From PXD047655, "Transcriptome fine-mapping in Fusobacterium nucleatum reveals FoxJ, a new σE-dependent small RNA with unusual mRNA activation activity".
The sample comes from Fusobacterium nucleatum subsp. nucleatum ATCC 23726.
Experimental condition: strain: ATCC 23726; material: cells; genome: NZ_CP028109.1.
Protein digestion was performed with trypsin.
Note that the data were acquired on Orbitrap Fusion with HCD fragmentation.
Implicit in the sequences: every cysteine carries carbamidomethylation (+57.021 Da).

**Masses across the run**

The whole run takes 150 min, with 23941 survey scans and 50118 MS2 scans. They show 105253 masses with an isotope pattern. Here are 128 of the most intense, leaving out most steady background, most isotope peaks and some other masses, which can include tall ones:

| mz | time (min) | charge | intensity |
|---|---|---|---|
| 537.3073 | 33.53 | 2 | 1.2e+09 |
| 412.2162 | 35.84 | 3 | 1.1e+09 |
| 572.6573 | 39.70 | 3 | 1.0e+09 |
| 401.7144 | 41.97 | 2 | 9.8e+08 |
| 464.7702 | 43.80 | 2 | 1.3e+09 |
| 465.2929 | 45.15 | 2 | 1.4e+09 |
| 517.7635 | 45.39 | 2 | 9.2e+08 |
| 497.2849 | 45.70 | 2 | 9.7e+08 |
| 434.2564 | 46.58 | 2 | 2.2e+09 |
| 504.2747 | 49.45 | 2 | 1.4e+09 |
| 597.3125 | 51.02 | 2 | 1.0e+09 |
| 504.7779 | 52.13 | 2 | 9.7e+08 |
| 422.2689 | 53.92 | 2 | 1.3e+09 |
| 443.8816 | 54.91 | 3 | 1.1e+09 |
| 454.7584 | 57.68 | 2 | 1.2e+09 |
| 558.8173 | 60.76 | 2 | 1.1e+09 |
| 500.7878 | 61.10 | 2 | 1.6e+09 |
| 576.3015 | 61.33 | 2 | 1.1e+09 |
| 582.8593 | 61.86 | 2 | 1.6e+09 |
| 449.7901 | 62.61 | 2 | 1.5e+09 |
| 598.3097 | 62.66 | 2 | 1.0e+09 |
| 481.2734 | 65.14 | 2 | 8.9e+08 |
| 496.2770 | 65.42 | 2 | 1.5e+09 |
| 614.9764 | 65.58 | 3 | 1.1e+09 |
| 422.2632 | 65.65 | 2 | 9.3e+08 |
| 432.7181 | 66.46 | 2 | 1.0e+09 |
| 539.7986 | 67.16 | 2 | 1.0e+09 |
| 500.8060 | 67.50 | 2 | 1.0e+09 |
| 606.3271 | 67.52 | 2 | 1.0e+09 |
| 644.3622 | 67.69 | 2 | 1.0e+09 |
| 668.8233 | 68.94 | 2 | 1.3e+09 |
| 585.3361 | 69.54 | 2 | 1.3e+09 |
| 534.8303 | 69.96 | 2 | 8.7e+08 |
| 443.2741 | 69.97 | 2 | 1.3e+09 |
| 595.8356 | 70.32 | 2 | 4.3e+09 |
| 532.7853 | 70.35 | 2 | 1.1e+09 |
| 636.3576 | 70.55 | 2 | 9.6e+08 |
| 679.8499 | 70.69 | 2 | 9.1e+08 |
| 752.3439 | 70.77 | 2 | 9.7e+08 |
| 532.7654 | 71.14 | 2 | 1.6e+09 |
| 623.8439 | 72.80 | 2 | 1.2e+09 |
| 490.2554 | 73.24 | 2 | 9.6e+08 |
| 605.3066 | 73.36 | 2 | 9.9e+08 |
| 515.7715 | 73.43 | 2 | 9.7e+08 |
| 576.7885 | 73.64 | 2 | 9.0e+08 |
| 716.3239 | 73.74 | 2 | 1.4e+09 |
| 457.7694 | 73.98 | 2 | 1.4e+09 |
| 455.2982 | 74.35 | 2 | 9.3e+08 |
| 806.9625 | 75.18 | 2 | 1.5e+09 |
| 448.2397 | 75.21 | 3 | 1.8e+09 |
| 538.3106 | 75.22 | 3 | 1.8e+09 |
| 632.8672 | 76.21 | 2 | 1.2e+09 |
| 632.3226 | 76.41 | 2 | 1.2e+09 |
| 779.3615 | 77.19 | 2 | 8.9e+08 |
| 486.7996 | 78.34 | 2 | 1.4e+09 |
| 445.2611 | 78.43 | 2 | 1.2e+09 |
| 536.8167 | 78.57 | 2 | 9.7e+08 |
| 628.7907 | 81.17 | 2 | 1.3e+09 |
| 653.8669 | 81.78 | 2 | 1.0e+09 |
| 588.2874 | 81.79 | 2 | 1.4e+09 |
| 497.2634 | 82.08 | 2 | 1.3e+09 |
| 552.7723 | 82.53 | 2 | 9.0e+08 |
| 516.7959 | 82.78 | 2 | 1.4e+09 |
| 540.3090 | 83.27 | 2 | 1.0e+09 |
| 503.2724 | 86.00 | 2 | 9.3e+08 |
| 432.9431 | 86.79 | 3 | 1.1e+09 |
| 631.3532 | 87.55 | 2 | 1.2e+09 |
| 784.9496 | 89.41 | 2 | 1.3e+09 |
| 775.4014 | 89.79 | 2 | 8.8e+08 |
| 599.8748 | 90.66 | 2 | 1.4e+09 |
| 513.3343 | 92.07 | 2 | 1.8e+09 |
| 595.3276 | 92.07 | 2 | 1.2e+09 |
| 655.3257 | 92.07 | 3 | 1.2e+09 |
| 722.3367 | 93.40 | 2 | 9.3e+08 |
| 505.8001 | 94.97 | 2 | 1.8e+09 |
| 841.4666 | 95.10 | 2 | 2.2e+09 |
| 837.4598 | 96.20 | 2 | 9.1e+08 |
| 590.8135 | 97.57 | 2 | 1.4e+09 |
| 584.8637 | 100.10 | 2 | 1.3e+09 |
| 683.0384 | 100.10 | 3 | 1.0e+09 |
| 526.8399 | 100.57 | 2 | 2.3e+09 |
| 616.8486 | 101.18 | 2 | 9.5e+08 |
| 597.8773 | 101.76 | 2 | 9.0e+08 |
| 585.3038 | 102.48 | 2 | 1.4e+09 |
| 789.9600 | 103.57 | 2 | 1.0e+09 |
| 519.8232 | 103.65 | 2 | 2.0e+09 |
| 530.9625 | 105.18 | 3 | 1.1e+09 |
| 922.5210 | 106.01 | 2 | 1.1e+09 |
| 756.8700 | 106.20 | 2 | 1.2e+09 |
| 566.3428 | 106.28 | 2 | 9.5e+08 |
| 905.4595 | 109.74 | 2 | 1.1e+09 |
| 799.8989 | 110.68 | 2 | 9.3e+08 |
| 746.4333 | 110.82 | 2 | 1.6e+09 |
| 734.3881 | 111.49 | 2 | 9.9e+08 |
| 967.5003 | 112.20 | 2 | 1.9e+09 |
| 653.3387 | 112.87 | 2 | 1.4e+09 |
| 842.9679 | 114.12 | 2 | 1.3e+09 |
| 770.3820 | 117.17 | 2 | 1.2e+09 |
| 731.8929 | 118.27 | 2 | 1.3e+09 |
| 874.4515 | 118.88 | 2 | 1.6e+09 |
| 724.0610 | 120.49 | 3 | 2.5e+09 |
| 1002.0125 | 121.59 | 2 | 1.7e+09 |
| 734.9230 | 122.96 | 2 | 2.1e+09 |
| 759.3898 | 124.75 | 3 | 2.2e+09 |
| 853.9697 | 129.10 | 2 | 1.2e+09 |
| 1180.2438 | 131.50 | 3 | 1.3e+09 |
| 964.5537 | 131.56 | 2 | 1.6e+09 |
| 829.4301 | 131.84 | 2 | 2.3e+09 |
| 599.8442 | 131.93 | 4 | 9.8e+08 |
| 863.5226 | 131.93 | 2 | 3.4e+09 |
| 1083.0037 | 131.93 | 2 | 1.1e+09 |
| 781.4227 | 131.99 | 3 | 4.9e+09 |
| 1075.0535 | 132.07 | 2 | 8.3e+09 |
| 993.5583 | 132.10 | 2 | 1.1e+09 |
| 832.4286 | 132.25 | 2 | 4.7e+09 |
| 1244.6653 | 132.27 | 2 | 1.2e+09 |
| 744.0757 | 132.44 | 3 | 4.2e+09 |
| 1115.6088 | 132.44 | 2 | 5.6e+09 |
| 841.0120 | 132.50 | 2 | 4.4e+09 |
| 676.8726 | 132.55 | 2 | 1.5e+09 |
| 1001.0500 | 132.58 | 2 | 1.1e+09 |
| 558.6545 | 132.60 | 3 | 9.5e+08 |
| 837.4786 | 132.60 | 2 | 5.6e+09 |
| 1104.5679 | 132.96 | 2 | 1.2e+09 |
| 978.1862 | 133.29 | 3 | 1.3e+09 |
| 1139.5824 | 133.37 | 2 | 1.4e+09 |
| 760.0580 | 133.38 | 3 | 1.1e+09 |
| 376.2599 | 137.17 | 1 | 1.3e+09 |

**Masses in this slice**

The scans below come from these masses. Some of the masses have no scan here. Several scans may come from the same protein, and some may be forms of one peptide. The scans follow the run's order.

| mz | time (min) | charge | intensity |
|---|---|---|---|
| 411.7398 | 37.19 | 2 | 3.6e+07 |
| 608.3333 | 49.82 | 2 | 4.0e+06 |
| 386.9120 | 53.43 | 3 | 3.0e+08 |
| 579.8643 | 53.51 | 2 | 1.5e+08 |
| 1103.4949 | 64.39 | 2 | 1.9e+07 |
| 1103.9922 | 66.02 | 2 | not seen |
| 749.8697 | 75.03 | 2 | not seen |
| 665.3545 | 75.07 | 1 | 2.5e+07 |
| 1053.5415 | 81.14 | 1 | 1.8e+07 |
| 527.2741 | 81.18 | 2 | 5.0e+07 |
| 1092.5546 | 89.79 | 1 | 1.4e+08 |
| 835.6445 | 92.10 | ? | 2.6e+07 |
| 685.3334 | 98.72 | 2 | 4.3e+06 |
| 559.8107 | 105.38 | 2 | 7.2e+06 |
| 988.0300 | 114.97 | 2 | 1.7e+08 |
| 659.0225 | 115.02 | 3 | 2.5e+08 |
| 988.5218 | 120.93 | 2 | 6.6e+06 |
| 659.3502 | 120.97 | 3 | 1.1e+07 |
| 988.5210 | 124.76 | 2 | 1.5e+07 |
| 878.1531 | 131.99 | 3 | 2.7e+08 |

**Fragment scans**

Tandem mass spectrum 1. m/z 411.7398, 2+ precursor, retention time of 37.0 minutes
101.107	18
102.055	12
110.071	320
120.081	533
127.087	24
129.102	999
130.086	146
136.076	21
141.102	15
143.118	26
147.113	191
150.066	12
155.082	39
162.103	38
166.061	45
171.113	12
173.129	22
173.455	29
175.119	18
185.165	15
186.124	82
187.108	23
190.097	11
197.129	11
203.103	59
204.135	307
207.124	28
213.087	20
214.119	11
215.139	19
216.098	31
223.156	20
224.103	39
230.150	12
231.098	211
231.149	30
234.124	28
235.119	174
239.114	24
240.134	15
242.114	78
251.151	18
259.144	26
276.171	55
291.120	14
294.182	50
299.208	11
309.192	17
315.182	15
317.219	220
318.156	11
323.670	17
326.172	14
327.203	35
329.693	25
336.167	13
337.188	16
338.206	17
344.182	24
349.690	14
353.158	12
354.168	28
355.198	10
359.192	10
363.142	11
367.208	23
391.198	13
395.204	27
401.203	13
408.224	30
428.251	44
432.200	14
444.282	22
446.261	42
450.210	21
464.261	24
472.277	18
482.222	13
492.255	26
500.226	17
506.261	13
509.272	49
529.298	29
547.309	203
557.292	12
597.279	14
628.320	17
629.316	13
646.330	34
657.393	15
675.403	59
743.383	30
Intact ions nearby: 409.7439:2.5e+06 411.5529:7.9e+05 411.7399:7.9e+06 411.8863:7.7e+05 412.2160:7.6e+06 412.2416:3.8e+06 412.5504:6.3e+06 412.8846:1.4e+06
Labelled peaks: 129.102 (y1-H2O), 120.081 (immonium F), 204.135 (y2), 317.219 (y3), 547.309 (y5), 147.113 (y1), 130.086 (y1-NH3), 186.124 (y2-H2O), 675.403 (y6), 276.171 (b2), 428.251 (y4-H2O), 446.261 (y4), 529.298 (y5-H2O), 259.144 (b2-NH3), 329.693 (y6-NH3²⁺), 344.182 (internal TEI), 187.108 (y2-NH3), 472.277 (internal KTEI), 101.107 (immonium K), 338.206 (y6²⁺), 657.393 (y6-H2O), 326.172 (internal TEI-H2O), 506.261 (b4), 401.203 (internal TEIG), 102.055 (immonium E), 299.208 (y3-H2O), 359.192 (internal KTE)
Interpretation: FKTEIGK (prob. 0.90)

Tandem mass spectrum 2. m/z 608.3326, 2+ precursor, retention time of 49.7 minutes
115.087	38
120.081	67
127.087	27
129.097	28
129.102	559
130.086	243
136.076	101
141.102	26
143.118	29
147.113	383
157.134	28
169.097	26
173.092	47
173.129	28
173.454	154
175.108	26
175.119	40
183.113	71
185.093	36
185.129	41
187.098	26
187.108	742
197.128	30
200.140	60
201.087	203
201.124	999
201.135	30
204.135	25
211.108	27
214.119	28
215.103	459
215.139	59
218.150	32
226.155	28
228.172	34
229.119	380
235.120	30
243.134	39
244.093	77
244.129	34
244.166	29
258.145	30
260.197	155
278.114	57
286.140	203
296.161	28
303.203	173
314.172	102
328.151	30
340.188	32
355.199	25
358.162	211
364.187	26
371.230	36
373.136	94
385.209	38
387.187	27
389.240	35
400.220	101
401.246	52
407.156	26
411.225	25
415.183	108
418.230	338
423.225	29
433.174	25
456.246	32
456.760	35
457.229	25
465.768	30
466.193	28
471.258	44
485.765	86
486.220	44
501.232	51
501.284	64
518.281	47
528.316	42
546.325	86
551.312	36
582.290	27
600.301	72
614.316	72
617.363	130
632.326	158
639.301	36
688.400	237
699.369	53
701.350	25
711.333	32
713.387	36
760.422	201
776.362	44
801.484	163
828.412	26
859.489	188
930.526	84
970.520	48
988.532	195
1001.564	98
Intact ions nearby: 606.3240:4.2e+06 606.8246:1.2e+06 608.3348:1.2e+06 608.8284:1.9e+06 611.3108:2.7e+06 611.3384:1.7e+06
Labelled peaks: 187.108 (a2), 129.102 (y1-H2O), 215.103 (b2), 147.113 (y1), 418.230 (y4), 130.086 (y1-NH3), 688.400 (y7), 286.140 (b3), 303.203 (y3), 801.484 (y8), 617.363 (y6), 415.183 (b4), 314.172 (internal AEL), 400.220 (y4-H2O), 1001.564 (y10), 546.325 (y5), 930.526 (y9), 501.284 (y10²⁺), 401.246 (y8²⁺), 385.209 (internal AELA), 456.760 (y9-H2O²⁺), 228.172 (y2-H2O), 465.768 (y9²⁺), 258.145 (a3), 296.161 (internal AEL-H2O), 387.187 (a4)
Interpretation: DVAELAAKN(deam)GVK (prob. 0.99)

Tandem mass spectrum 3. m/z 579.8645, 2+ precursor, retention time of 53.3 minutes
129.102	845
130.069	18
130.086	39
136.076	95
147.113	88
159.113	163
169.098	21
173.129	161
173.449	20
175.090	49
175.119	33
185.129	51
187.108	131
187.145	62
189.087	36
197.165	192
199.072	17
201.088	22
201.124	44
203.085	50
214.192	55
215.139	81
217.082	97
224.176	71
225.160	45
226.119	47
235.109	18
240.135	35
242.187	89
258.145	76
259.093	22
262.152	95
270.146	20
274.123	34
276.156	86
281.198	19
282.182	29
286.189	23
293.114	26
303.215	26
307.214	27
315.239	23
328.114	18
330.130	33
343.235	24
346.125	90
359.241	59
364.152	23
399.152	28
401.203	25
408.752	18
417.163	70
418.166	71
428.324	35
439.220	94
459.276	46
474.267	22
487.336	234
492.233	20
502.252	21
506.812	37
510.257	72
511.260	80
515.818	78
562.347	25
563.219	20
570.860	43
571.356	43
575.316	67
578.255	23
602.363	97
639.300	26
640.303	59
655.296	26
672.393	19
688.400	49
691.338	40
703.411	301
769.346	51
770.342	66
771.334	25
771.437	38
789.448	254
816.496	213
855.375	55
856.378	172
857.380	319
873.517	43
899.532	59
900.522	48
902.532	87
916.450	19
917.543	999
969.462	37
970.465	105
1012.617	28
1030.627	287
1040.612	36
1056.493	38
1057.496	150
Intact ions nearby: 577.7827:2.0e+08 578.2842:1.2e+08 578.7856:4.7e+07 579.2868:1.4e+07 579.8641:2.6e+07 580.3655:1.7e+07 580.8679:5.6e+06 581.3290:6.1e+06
Labelled peaks: 917.543 (y8), 129.102 (y1-H2O), 703.411 (y6), 1030.627 (y9), 487.336 (y4), 816.496 (y7), 602.363 (y5), 242.187 (b2), 147.113 (y1), 515.818 (y9²⁺), 224.176 (b2-H2O), 899.532 (y8-H2O), 214.192 (a2), 900.522 (y8-NH3), 459.276 (y8²⁺), 225.160 (b2-NH3), 571.356 (precursor-NH3²⁺), 570.860 (precursor-H2O²⁺), 130.086 (y1-NH3), 506.812 (b9²⁺), 1012.617 (b9), 303.215 (y2), 401.203 (internal LTDA), 343.235 (b3), 315.239 (a3), 286.189 (y2-NH3), 672.393 (b6), 408.752 (y7²⁺)
Interpretation: KITLTDAIRK (prob. 0.99)

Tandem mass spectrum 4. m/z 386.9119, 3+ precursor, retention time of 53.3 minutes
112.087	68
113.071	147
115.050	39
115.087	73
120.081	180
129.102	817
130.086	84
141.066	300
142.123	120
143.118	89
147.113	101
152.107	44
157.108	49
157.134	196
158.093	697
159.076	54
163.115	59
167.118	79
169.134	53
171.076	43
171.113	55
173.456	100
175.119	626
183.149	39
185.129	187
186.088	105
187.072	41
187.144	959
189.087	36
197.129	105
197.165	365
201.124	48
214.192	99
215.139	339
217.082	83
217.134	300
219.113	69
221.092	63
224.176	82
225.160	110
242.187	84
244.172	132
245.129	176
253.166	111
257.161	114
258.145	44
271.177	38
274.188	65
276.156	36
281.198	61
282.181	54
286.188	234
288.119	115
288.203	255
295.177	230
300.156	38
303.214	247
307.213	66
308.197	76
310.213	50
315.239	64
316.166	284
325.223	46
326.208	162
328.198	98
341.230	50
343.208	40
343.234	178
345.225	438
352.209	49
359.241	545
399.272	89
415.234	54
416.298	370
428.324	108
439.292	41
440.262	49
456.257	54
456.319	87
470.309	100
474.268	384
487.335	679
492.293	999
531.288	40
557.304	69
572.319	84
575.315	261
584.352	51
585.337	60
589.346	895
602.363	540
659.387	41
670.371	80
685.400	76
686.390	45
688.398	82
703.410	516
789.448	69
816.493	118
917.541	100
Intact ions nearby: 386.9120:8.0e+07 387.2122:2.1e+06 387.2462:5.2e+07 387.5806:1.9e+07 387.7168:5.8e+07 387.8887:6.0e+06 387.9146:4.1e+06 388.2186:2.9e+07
Same neutral mass as scan 3, in a different charge state and at about the same time. Recurring here: scan 3's b3, y1, y2, y4, y5, y6, y7 and y8.
Labelled peaks: 129.102 (y1-H2O), 487.335 (y4), 602.363 (y5), 703.410 (y6), 416.298 (y3), 303.214 (y2), 286.188 (y2-NH3), 343.234 (b3), 326.208 (b3-NH3), 244.172 (y4²⁺), 816.493 (y7), 288.119 (internal TDA), 225.160 (b2-NH3), 428.324 (a4), 147.113 (y1), 917.541 (y8), 470.309 (y4-NH3), 214.192 (a2), 399.272 (y3-NH3), 456.319 (b4), 242.187 (b2), 130.086 (y1-NH3), 224.176 (b2-H2O), 685.400 (y6-H2O), 112.087 (immonium R-NH3), 315.239 (a3), 585.337 (y5-NH3), 163.115 (b3-H2O²⁺), 456.257 (internal DAIR), 584.352 (y5-H2O), 341.230 (internal AIR), 352.209 (y6²⁺), 325.223 (b3-H2O), 686.390 (y6-NH3), 439.292 (b4-NH3), 300.156 (internal DAI)
Interpretation: KITLTDAIRK (prob. 0.99)

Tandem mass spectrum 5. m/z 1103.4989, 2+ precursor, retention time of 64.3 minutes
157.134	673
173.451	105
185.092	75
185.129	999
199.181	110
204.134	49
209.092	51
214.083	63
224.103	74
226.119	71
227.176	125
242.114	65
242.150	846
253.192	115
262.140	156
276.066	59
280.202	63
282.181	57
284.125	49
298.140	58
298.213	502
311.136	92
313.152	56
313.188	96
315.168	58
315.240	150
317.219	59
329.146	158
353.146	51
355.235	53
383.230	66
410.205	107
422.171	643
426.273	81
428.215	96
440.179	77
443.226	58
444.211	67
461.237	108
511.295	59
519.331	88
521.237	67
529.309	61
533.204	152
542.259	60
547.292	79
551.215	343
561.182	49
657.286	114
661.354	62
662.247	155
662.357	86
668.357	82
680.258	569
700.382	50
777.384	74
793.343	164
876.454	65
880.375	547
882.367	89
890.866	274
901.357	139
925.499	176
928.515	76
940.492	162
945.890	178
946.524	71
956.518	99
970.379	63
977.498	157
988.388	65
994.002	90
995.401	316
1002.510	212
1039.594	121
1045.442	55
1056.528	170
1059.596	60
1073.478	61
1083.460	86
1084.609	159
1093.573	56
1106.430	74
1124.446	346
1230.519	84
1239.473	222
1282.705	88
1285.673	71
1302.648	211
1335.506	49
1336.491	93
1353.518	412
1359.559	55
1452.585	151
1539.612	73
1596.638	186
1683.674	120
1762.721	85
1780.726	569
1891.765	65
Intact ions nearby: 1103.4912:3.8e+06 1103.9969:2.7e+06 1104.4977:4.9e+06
Labelled peaks: 185.129 (b2), 242.150 (internal IQ), 157.134 (a2), 422.171 (y3), 680.258 (y5), 1780.726 (y16), 880.375 (y7), 298.213 (b3), 1353.518 (y11), 1124.446 (y9), 551.215 (y4), 995.401 (y8), 890.866 (y16²⁺), 1239.473 (y10), 1596.638 (y14), 945.890 (y17-H2O²⁺), 793.343 (y6), 329.146 (internal VND), 262.140 (y2), 662.247 (y5-H2O), 533.204 (y4-H2O), 1452.585 (y12), 227.176 (internal II), 1683.674 (y15), 199.181 (internal II-CO), 428.215 (internal PSGSV), 1336.491 (y11-NH3), 1762.721 (y16-H2O), 426.273 (b4), 185.092 (internal PS), 224.103 (internal PSG-H2O), 1106.430 (y9-H2O), 1539.612 (y13), 226.119 (internal QP), 1891.765 (y17-NH3), 242.114 (internal PSG), 280.202 (b3-H2O), 542.259 (internal PSGSVN), 276.066 (internal CD), 313.152 (internal QPS), 355.235 (internal IIQ), 1335.506 (y11-H2O)
Interpretation: AIIQPSGSVNDEDSIEECDK (prob. 0.99)

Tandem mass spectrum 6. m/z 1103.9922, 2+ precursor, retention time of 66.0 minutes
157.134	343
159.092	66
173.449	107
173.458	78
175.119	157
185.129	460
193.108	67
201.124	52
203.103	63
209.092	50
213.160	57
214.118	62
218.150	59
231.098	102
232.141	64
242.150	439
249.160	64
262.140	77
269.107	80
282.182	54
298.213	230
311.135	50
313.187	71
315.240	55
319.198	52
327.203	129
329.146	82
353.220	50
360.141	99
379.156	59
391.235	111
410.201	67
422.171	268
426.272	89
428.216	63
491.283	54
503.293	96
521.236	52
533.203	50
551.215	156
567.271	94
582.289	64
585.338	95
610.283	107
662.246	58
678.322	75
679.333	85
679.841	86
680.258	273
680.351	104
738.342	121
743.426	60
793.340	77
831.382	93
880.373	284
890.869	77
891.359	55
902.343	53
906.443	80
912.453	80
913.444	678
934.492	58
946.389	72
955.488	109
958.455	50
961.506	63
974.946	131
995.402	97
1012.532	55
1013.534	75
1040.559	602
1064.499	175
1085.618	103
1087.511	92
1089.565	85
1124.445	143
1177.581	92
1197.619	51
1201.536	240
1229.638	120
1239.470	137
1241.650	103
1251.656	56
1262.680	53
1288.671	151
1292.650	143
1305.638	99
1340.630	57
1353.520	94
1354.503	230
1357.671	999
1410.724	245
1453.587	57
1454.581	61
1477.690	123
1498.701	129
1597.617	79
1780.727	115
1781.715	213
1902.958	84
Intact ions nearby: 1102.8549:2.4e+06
Relative to scan 5, this peptide measures about 0.99 Da heavier. Recurring here: scan 5's y3, y4, y5, y6, y7, y8, y9 and y10. Shifted by that mass, divided by the ion's charge: scan 5's y11 to 1354.503, y14 to 1597.617, y16 to 1781.715, y16²⁺ to 891.359.
Labelled peaks: 185.129 (b2), 157.134 (a2), 880.373 (y7), 680.258 (y5), 422.171 (y3), 298.213 (b3), 1354.503 (y11), 1781.715 (y16), 551.215 (y4), 1124.445 (y9), 1239.470 (y10), 995.402 (y8), 426.272 (b4), 329.146 (internal PSGS), 1597.617 (y14), 262.140 (y2), 793.340 (y6), 946.389 (y17-H2O²⁺), 428.216 (internal PSGSV), 662.246 (y5-H2O), 891.359 (y16²⁺), 533.203 (y4-H2O)
Interpretation: AIIQPSGSVN(deam)DEDSIEECDK (prob. 0.98)

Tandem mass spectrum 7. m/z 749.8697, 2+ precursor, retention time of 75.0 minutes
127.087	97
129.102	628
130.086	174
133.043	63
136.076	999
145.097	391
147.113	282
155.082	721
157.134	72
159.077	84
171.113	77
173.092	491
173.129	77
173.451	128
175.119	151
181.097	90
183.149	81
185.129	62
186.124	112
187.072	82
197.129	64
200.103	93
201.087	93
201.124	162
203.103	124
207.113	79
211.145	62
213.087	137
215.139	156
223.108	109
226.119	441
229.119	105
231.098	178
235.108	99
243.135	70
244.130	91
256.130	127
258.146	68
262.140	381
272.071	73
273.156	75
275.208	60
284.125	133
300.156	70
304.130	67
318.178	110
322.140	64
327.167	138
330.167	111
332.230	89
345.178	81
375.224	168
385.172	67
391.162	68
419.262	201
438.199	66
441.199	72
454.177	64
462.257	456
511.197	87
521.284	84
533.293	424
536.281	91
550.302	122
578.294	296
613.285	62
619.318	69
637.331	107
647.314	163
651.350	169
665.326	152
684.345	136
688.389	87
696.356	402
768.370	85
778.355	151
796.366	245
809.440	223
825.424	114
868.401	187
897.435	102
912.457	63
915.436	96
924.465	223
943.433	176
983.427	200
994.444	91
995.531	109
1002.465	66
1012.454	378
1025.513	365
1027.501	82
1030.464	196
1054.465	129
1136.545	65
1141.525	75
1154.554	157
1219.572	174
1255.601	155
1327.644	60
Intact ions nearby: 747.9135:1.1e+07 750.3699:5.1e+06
Labelled peaks: 136.076 (immonium Y), 155.082 (b2-H2O), 129.102 (y1-H2O), 173.092 (b2), 462.257 (y4), 226.119 (b3-H2O), 533.293 (y5), 696.356 (y6), 145.097 (a2), 262.140 (y2), 1025.513 (y9), 147.113 (y1), 924.465 (y8), 809.440 (y7), 231.098 (internal TE), 130.086 (y1-NH3), 375.224 (y3), 201.124 (internal SI), 1154.554 (y10), 1255.601 (y11), 327.167 (b4-H2O), 213.087 (internal TE-H2O), 203.103 (internal TE-CO), 330.167 (internal TDL), 229.119 (internal DL), 235.108 (internal YA), 244.130 (b3), 159.077 (internal AS), 345.178 (b4), 207.113 (internal YA-CO), 173.129 (internal SI-CO), 304.130 (internal YAS-H2O), 1136.545 (y10-H2O), 322.140 (internal YAS)
Interpretation: ATATETDLYASIDK (prob. 0.99)

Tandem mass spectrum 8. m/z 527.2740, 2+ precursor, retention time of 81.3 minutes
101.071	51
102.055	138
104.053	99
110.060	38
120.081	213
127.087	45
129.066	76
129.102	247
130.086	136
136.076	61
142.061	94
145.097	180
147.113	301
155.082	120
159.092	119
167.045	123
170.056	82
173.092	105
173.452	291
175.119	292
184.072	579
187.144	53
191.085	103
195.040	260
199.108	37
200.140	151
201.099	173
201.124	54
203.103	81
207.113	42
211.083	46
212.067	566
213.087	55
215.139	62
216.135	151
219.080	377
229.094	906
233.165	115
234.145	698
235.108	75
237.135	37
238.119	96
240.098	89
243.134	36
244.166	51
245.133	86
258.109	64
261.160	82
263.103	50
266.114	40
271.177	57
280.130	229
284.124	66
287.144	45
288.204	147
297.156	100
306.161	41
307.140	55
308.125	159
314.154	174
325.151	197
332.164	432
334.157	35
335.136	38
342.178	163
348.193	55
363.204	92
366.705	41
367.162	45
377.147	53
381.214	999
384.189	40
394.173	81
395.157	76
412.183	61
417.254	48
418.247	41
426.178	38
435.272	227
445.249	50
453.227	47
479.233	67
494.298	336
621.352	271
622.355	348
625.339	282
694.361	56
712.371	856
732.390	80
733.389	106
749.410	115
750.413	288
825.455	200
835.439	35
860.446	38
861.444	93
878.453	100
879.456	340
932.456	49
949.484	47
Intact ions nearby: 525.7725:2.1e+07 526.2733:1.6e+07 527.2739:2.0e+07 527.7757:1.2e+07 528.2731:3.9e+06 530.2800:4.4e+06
Labelled peaks: 381.214 (y3), 229.094 (b2), 712.371 (y6), 234.145 (y2), 212.067 (b2-NH3), 332.164 (internal ISM), 219.080 (internal SM), 494.298 (y4), 147.113 (y1), 625.339 (y5), 129.102 (y1-H2O), 120.081 (immonium F), 825.455 (y7), 325.151 (b3-NH3), 314.154 (internal ISM-H2O), 201.099 (a2), 342.178 (b3), 216.135 (y2-H2O), 130.086 (y1-NH3), 233.165 (internal IF-CO), 191.085 (internal SM-CO), 104.053 (immonium M), 363.204 (y3-H2O), 245.133 (internal MI), 261.160 (internal IF), 235.108 (internal FS), 479.233 (internal SMIF), 412.183 (b4-NH3), 694.361 (y6-H2O), 348.193 (internal IFS), 201.124 (internal IS), 445.249 (internal ISMI), 211.083 (b2-H2O), 207.113 (internal FS-CO)
Interpretation: NNISMIFSK (prob. 0.99)
Apparently also in the isolation window: ATEQWFIR/2 at m/z 525.77, with 173.092 (b2), 175.119 (y1), 288.204 (y2), 435.272 (y3), 621.352 (y4), 749.410 (y5), 878.453 (y6)

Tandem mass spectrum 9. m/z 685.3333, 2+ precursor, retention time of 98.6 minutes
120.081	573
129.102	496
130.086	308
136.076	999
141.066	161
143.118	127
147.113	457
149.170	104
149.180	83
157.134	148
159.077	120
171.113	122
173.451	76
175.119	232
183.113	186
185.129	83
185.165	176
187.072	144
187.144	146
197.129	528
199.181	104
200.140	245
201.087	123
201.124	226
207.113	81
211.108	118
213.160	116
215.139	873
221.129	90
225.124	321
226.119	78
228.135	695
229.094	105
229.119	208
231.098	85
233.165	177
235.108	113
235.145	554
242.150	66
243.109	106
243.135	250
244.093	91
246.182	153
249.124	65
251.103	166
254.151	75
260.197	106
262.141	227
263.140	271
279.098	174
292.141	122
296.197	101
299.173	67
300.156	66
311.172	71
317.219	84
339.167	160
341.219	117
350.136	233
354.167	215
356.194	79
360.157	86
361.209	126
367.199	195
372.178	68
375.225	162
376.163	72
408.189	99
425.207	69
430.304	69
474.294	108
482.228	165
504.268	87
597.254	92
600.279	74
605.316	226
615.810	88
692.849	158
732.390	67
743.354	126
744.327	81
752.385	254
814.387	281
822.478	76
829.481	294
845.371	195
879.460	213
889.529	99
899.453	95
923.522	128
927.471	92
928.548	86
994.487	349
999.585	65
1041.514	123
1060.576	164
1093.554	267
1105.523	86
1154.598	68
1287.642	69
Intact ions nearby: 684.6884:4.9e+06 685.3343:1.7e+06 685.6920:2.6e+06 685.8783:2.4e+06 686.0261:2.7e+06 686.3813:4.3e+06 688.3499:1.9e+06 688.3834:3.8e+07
Labelled peaks: 215.139 (a2), 120.081 (immonium F), 129.102 (y1-H2O), 147.113 (y1), 225.124 (b2-H2O), 130.086 (y1-NH3), 752.385 (y6), 243.135 (b2), 262.141 (y2), 605.316 (y5), 375.225 (y3), 339.167 (b3-H2O), 899.453 (y7), 504.268 (y4), 600.279 (b5-H2O), 376.163 (internal NNF)
Interpretation: ELNNFFTEIDK (prob. 0.99)
Apparently also in the isolation window: ADIDYAVATAHTTYGALGIK/3 at m/z 684.35, with 187.072 (b2), 260.197 (y2), 300.156 (b3), 317.219 (y3), 430.304 (y4), 822.478 (y8), 923.522 (y9), 1060.576 (y10)

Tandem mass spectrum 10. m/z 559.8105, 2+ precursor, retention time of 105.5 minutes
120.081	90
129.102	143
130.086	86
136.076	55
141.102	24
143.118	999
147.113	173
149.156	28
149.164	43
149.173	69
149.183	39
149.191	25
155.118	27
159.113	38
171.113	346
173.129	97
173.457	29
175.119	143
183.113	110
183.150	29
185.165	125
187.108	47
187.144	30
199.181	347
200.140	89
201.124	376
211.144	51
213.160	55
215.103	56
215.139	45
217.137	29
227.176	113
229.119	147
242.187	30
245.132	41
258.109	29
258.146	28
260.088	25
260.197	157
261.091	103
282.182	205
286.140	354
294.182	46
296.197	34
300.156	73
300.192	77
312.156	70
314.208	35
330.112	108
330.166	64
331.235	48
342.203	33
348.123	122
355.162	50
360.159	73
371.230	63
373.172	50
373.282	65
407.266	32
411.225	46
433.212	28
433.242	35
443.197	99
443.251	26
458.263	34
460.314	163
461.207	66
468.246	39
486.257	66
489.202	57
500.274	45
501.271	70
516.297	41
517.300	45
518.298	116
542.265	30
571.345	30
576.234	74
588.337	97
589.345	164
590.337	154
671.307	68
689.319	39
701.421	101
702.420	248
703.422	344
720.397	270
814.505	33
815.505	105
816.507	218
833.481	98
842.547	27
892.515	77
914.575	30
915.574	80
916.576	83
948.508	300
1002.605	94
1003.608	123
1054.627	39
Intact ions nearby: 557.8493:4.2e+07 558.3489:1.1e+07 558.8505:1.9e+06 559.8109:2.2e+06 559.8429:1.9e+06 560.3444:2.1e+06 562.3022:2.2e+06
Labelled peaks: 143.118 (a2), 286.140 (b3), 171.113 (b2), 948.508 (y8), 720.397 (y6), 147.113 (y1), 460.314 (y4), 260.197 (y2), 129.102 (y1-H2O), 348.123 (internal MES), 330.112 (internal MES-H2O), 833.481 (y7), 130.086 (y1-NH3), 360.159 (internal DIM), 312.156 (internal ESL-H2O), 461.207 (internal IMES), 373.282 (y3), 330.166 (internal ESL), 489.202 (internal DIME), 314.208 (internal SLL), 296.197 (internal SLL-H2O), 571.345 (y5-H2O), 242.187 (y2-H2O), 258.146 (a3), 443.251 (internal ESLL)
Interpretation: AVDIMESLLK (prob. 0.99)

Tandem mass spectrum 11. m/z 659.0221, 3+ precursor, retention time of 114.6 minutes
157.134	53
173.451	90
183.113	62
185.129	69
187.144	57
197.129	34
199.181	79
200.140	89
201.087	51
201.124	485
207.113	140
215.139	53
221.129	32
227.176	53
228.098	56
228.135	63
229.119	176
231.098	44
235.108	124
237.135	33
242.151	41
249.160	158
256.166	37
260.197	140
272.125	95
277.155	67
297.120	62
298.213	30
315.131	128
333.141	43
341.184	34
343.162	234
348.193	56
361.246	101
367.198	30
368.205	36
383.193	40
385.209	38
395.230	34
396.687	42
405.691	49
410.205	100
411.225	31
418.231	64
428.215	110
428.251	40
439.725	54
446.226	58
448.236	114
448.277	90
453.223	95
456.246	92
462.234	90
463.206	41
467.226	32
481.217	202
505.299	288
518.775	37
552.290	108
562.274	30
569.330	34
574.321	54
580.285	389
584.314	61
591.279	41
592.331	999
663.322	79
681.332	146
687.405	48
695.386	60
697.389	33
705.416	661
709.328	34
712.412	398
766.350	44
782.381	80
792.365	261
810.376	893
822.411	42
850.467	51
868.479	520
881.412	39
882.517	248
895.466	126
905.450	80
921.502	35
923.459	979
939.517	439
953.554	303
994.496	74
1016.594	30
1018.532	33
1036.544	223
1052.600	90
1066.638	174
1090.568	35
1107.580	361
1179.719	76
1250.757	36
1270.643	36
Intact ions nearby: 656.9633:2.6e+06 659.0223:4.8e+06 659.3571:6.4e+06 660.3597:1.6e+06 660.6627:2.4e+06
Labelled peaks: 592.331 (y6), 923.459 (b9), 810.376 (b8), 705.416 (y7), 868.479 (y8), 201.124 (internal VT), 939.517 (y9), 580.285 (b6), 1107.580 (b11), 505.299 (y5), 792.365 (b8-H2O), 1036.544 (b10), 481.217 (b5), 249.160 (internal YL-CO), 681.332 (b7), 260.197 (y2), 207.113 (internal AY-CO), 895.466 (a9), 235.108 (internal AY), 552.290 (a6), 361.246 (y3), 453.223 (a5), 448.277 (y4), 462.234 (b9²⁺), 1052.600 (y10), 905.450 (b9-H2O), 782.381 (a8), 663.322 (b7-H2O), 199.181 (internal IL-CO), 185.129 (internal LA), 277.155 (internal YL), 183.113 (internal VT-H2O), 187.144 (internal TL-CO), 348.193 (internal LAY), 574.321 (y6-H2O), 157.134 (internal LA-CO), 227.176 (internal IL), 215.139 (internal TL), 850.467 (y8-H2O), 405.691 (b8²⁺), 687.405 (y7-H2O), 231.098 (internal TE), 333.141 (internal SGST), 396.687 (b8-H2O²⁺), 463.206 (b5-H2O), 518.775 (b10²⁺), 1270.643 (b12), 921.502 (y9-H2O), 197.129 (internal TL-H2O), 1018.532 (b10-H2O), 237.135 (internal HV), 467.226 (internal HVTE), 562.274 (b6-H2O), 298.213 (internal ILA)
Interpretation: TGNAHVTEILAYLSGSTLK (prob. 0.99)

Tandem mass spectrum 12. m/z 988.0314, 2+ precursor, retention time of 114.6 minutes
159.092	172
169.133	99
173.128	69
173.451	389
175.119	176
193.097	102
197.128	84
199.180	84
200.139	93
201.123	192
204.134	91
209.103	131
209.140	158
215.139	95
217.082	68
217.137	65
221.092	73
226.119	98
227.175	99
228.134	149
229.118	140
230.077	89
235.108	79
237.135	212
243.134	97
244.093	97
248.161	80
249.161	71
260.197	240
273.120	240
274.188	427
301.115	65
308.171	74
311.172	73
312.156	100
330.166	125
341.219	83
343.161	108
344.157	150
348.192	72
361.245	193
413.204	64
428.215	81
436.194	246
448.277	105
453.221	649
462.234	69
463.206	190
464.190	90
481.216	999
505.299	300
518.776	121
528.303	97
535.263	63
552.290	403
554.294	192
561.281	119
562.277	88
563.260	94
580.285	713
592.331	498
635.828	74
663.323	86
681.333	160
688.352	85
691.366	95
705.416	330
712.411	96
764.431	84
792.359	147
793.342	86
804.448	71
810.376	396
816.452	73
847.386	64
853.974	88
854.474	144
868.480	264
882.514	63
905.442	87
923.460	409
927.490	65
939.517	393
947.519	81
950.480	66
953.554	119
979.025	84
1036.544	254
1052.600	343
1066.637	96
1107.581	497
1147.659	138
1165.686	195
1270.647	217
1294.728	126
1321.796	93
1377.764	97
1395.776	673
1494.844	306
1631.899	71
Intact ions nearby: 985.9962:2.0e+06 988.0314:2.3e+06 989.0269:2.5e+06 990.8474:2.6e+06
The same neutral mass as scan 11, in a different charge state and at about the same time. The peaks in common include that scan's y3, y4, y5, y6, y7, y8, y9 and y10.
Labelled peaks: 481.216 (b5), 580.285 (b6), 1395.776 (y13), 453.221 (a5), 592.331 (y6), 1107.581 (b11), 923.460 (b9), 552.290 (a6), 810.376 (b8), 939.517 (y9), 1052.600 (y10), 705.416 (y7), 1494.844 (y14), 505.299 (y5), 868.480 (y8), 1036.544 (b10), 260.197 (y2), 273.120 (b3), 1270.647 (b12), 237.135 (internal HV), 1165.686 (y11), 361.245 (y3), 554.294 (b11²⁺), 201.123 (internal VT), 463.206 (b5-H2O), 681.333 (b7), 209.140 (internal HV-CO), 344.157 (b4), 792.359 (b8-H2O), 209.103 (internal AH), 1294.728 (y12), 330.166 (internal VTE), 518.776 (b10²⁺), 448.277 (y4), 312.156 (internal VTE-H2O), 227.175 (internal IL), 243.134 (internal EI), 1377.764 (y13-H2O), 215.139 (internal TL), 563.260 (b6-NH3), 464.190 (b5-NH3), 562.277 (b6-H2O), 905.442 (b9-H2O), 663.323 (b7-H2O), 793.342 (b8-NH3), 197.128 (internal TL-H2O), 199.180 (internal IL-CO), 979.025 (precursor-H2O²⁺), 235.108 (internal AY), 308.171 (internal AHV), 635.828 (b12²⁺), 816.452 (y15²⁺), 348.192 (internal LAY), 1631.899 (y15), 173.128 (internal VT-CO), 462.234 (b9²⁺)
Interpretation: TGNAHVTEILAYLSGSTLK (prob. 0.99)

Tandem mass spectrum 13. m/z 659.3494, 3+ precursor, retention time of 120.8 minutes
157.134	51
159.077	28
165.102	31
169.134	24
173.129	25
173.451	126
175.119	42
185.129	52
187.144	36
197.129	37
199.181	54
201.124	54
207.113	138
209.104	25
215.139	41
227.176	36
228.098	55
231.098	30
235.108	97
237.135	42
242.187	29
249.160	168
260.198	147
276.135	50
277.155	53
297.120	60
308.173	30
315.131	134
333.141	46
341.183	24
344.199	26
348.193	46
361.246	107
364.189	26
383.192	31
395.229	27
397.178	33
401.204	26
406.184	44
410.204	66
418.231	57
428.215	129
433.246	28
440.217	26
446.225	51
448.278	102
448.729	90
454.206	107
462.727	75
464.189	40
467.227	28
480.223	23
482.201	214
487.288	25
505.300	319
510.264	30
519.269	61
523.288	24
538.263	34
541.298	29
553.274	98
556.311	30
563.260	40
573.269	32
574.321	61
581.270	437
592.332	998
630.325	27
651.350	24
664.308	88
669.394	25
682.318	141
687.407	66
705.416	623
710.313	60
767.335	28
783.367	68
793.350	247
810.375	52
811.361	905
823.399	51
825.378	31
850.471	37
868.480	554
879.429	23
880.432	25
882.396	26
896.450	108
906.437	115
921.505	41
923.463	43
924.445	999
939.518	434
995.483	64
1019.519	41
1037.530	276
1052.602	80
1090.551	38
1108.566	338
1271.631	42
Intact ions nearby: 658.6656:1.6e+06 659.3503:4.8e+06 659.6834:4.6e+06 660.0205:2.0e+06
Against scan 12, this peptide measures about 0.98 Da heavier. Recurring here: scan 12's y3, y4, y5, y6, y7, y8, y9 and y10. Shifted by that mass: that scan's b5 to 482.201, b6 to 581.270, b7 to 682.318, b8 to 811.361, b9 to 924.445.
Labelled peaks: 924.445 (b9), 592.332 (y6), 811.361 (b8), 705.416 (y7), 868.480 (y8), 581.270 (b6), 939.518 (y9), 1108.566 (b11), 505.300 (y5), 1037.530 (b10), 793.350 (b8-H2O), 482.201 (b5), 249.160 (internal YL-CO), 260.198 (y2), 682.318 (b7), 207.113 (internal AY-CO), 906.437 (b9-H2O), 896.450 (a9), 454.206 (a5), 361.246 (y3), 448.278 (y4), 553.274 (a6), 235.108 (internal AY), 664.308 (b7-H2O), 1052.602 (y10), 462.727 (b9²⁺), 783.367 (a8), 687.407 (y7-H2O), 519.269 (b10²⁺), 574.321 (y6-H2O), 199.181 (internal IL-CO), 201.124 (internal VT), 277.155 (internal YL), 185.129 (internal LA), 157.134 (internal LA-CO), 333.141 (internal SGST), 348.193 (internal LAY), 406.184 (b8²⁺), 237.135 (internal HV), 1271.631 (b12), 1019.519 (b10-H2O), 215.139 (internal TL), 921.505 (y9-H2O), 563.260 (b6-H2O), 464.189 (b5-H2O), 1090.551 (b11-H2O), 850.471 (y8-H2O), 197.129 (internal TL-H2O), 227.176 (internal IL), 187.144 (internal TL-CO), 397.178 (b8-H2O²⁺), 231.098 (internal TE), 308.173 (internal AHV), 510.264 (b10-H2O²⁺), 242.187 (y2-H2O), 159.077 (b2), 467.227 (internal HVTE), 364.189 (internal YLS), 173.129 (internal VT-CO), 209.104 (internal AH), 487.288 (y5-H2O)
Interpretation: TGN(deam)AHVTEILAYLSGSTLK (prob. 0.95)

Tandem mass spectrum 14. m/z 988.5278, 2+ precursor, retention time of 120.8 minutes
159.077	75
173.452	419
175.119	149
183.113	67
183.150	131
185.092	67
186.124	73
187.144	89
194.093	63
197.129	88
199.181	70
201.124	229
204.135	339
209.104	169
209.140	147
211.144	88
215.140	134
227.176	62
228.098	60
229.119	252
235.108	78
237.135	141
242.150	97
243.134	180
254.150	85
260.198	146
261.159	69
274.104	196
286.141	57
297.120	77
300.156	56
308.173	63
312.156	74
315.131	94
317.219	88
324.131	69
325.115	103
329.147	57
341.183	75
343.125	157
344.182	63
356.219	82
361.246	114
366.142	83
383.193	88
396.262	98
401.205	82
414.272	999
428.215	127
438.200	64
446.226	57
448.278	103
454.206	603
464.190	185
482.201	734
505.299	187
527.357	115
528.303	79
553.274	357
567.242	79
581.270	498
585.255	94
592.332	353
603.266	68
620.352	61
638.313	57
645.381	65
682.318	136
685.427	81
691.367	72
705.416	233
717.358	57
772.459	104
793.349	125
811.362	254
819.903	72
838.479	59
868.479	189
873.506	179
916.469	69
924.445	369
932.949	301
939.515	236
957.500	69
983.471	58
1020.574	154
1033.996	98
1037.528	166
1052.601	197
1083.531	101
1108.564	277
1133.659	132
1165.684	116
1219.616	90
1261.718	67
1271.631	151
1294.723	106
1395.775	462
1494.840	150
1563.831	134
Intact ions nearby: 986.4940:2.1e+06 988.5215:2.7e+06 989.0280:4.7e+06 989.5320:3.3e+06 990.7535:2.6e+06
Same neutral mass as scan 13, in a different charge state and at about the same time. The peaks in common include that scan's y3, y4, y5, y6, y7, y8, y9 and y10.
Labelled peaks: 482.201 (b5), 454.206 (a5), 581.270 (b6), 1395.775 (y13), 924.445 (b9), 553.274 (a6), 592.332 (y6), 1108.564 (b11), 811.362 (b8), 939.515 (y9), 705.416 (y7), 201.124 (internal VT), 1052.601 (y10), 274.104 (b3), 868.479 (y8), 505.299 (y5), 464.190 (b5-H2O), 243.134 (internal EI), 209.104 (internal AH), 1037.528 (b10), 1271.631 (b12), 1494.840 (y14), 209.140 (internal HV-CO), 260.198 (y2), 237.135 (internal HV), 682.318 (b7), 215.140 (internal TL), 793.349 (b8-H2O), 1165.684 (y11), 361.246 (y3), 1294.723 (y12), 448.278 (y4), 187.144 (internal TL-CO), 197.129 (internal TL-H2O), 356.219 (internal EIL), 235.108 (internal AY), 159.077 (b2), 199.181 (internal IL-CO), 324.131 (internal N(deam)AH), 183.113 (internal VT-H2O), 344.182 (internal TEI), 308.173 (internal AHV), 227.176 (internal IL)
Interpretation: TGN(deam)AHVTEILAYLSGSTLK (prob. 0.90)

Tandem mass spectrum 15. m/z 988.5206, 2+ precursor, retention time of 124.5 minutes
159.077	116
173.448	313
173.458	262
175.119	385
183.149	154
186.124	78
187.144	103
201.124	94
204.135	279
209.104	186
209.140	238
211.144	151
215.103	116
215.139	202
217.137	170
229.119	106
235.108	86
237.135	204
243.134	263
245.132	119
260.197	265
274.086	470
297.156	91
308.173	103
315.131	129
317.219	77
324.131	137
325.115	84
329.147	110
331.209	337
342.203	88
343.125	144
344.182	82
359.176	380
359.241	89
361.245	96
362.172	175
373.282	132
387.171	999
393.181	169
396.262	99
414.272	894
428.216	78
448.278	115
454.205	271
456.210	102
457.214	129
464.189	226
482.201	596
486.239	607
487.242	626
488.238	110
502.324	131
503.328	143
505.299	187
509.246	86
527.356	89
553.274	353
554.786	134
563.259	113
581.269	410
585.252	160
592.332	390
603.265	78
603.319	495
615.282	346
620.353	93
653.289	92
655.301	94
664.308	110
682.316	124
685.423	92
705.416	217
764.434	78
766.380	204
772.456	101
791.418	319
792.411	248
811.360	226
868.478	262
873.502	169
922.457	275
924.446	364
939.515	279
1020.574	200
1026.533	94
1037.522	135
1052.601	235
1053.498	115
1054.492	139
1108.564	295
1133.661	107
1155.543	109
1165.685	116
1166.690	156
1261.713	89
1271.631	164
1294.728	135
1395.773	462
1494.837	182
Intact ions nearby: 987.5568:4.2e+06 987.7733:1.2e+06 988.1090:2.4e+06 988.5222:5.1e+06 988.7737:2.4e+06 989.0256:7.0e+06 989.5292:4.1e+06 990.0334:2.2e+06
Same neutral mass as scan 13, at another charge, but 4 min later. Shared peaks include scan 13's y3, y4, y5, y6, y7, y8, y9 and y10.
Labelled peaks: 482.201 (b5), 1395.773 (y13), 581.269 (b6), 592.332 (y6), 924.446 (b9), 553.274 (a6), 1108.564 (b11), 939.515 (y9), 454.205 (a5), 260.197 (y2), 868.478 (y8), 1052.601 (y10), 464.189 (b5-H2O), 811.360 (b8), 705.416 (y7), 505.299 (y5), 1494.837 (y14), 1271.631 (b12), 1166.690 (y11 isotope), 324.131 (internal N(deam)AH), 1037.522 (b10), 1294.728 (y12), 554.786 (b11²⁺), 682.316 (b7), 1165.685 (y11), 159.077 (b2), 448.278 (y4), 563.259 (b6-H2O), 664.308 (b7-H2O), 308.173 (internal AHV), 361.245 (y3), 344.182 (internal TEI)
Interpretation: TGN(deam)AHVTEILAYLSGSTLK (prob. 0.95)

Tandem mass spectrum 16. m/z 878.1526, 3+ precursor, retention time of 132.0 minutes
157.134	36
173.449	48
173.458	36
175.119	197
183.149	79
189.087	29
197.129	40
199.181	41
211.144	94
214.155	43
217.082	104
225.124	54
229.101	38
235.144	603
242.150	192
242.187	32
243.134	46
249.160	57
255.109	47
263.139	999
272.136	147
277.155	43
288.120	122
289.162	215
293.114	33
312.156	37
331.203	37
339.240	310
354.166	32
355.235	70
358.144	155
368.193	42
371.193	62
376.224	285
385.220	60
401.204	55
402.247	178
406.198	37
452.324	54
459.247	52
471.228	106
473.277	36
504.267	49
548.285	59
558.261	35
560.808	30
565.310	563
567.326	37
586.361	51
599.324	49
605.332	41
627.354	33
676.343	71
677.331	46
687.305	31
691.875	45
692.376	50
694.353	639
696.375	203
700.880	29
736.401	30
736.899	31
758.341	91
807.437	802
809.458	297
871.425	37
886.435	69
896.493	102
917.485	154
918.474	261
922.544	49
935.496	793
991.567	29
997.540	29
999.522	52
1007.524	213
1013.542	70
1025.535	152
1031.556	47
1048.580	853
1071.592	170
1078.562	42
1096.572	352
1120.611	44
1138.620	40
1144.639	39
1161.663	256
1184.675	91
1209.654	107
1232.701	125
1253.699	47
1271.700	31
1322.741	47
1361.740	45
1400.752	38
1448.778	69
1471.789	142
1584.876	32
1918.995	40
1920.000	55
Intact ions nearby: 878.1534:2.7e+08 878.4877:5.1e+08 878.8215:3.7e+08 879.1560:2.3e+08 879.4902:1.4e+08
Labelled peaks: 263.139 (b2), 1048.580 (y8), 807.437 (y6), 935.496 (y7), 694.353 (y5), 235.144 (a2), 565.310 (y4), 339.240 (internal PLK), 376.224 (b3), 918.474 (y7-NH3), 1161.663 (y9), 289.162 (y2), 696.375 (internal PLKPME), 175.119 (y1), 242.150 (internal LQ), 402.247 (y3), 1071.592 (b9), 358.144 (internal PME), 917.485 (y7-H2O), 272.136 (y2-NH3), 1471.789 (b13), 1232.701 (y10), 288.120 (internal SEA), 471.228 (internal PMEI), 217.082 (internal SE), 211.144 (internal LP), 1184.675 (b10), 183.149 (internal LP-CO), 676.343 (y5-H2O), 355.235 (internal ILQ), 1448.778 (y12), 371.193 (internal QLE), 385.220 (y3-NH3), 548.285 (y4-NH3), 249.160 (internal YL-CO), 401.204 (internal ISEA), 1920.000 (y16 isotope), 225.124 (internal EI-H2O), 452.324 (internal LPLK), 459.247 (y7-H2O²⁺), 586.361 (b5), 692.376 (b12-H2O²⁺ isotope), 1253.699 (b11-H2O), 1031.556 (y8-NH3), 243.134 (internal EI), 677.331 (y5-NH3), 1361.740 (y11), 691.875 (b12-H2O²⁺), 1120.611 (y19-NH3²⁺), 277.155 (internal YL), 214.155 (internal LQ-CO), 1918.995 (y16), 1144.639 (y9-NH3), 1400.752 (b12), 229.101 (internal PM), 406.198 (internal LEY), 473.277 (b4), 558.261 (internal PMEIS), 293.114 (internal EY), 627.354 (b11-H2O²⁺), 1584.876 (b14), 242.187 (internal LK), 687.305 (internal PMEISE), 736.899 (b13²⁺ isotope), 1271.700 (b11), 736.401 (b13²⁺), 700.880 (b12²⁺), 189.087 (internal SE-CO)
Interpretation: VYLPLKPMEISEAILQLEYLNR (prob. 0.99)

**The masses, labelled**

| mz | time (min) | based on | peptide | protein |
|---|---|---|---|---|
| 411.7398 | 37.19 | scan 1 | FKTEIGK | - |
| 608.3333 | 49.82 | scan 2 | DVAELAAKN(deam)GVK | purH |
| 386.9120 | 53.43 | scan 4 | KITLTDAIRK | raiA |
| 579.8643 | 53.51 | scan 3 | KITLTDAIRK | raiA |
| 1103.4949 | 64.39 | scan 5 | AIIQPSGSVNDEDSIEECDK | purH |
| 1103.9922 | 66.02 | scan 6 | AIIQPSGSVN(deam)DEDSIEECDK | purH |
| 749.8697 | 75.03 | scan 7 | ATATETDLYASIDK | raiA |
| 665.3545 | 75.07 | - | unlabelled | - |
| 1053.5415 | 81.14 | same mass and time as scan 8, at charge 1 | NNISMIFSK | purH |
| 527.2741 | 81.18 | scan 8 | NNISMIFSK | purH |
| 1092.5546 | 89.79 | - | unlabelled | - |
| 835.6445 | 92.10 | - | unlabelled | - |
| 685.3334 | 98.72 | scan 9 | ELNNFFTEIDK | MORN repeat protein (D5RAX8) |
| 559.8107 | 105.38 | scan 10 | AVDIMESLLK | raiA |
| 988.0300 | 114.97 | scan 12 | TGNAHVTEILAYLSGSTLK | raiA |
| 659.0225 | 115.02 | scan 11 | TGNAHVTEILAYLSGSTLK | raiA |
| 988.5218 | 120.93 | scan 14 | TGN(deam)AHVTEILAYLSGSTLK | raiA |
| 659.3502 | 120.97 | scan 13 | TGN(deam)AHVTEILAYLSGSTLK | raiA |
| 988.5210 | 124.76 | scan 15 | TGN(deam)AHVTEILAYLSGSTLK | raiA |
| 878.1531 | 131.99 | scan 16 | VYLPLKPMEISEAILQLEYLNR | raiA |

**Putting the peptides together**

- Scans 2, 5, 6 and 8: 3 peptides of Bifunctional purine biosynthesis protein PurH (purH, D5RA24). These scans cover residues 458-498 of its 504 residues.
- Scans 3, 4, 7, 10, 11, 12, 13, 14, 15 and 16: 5 peptides of Ribosome hibernation promoting factor (raiA, D5RD85). These scans cover residues 9-18, 48-90 and 131-152 of its 181 residues.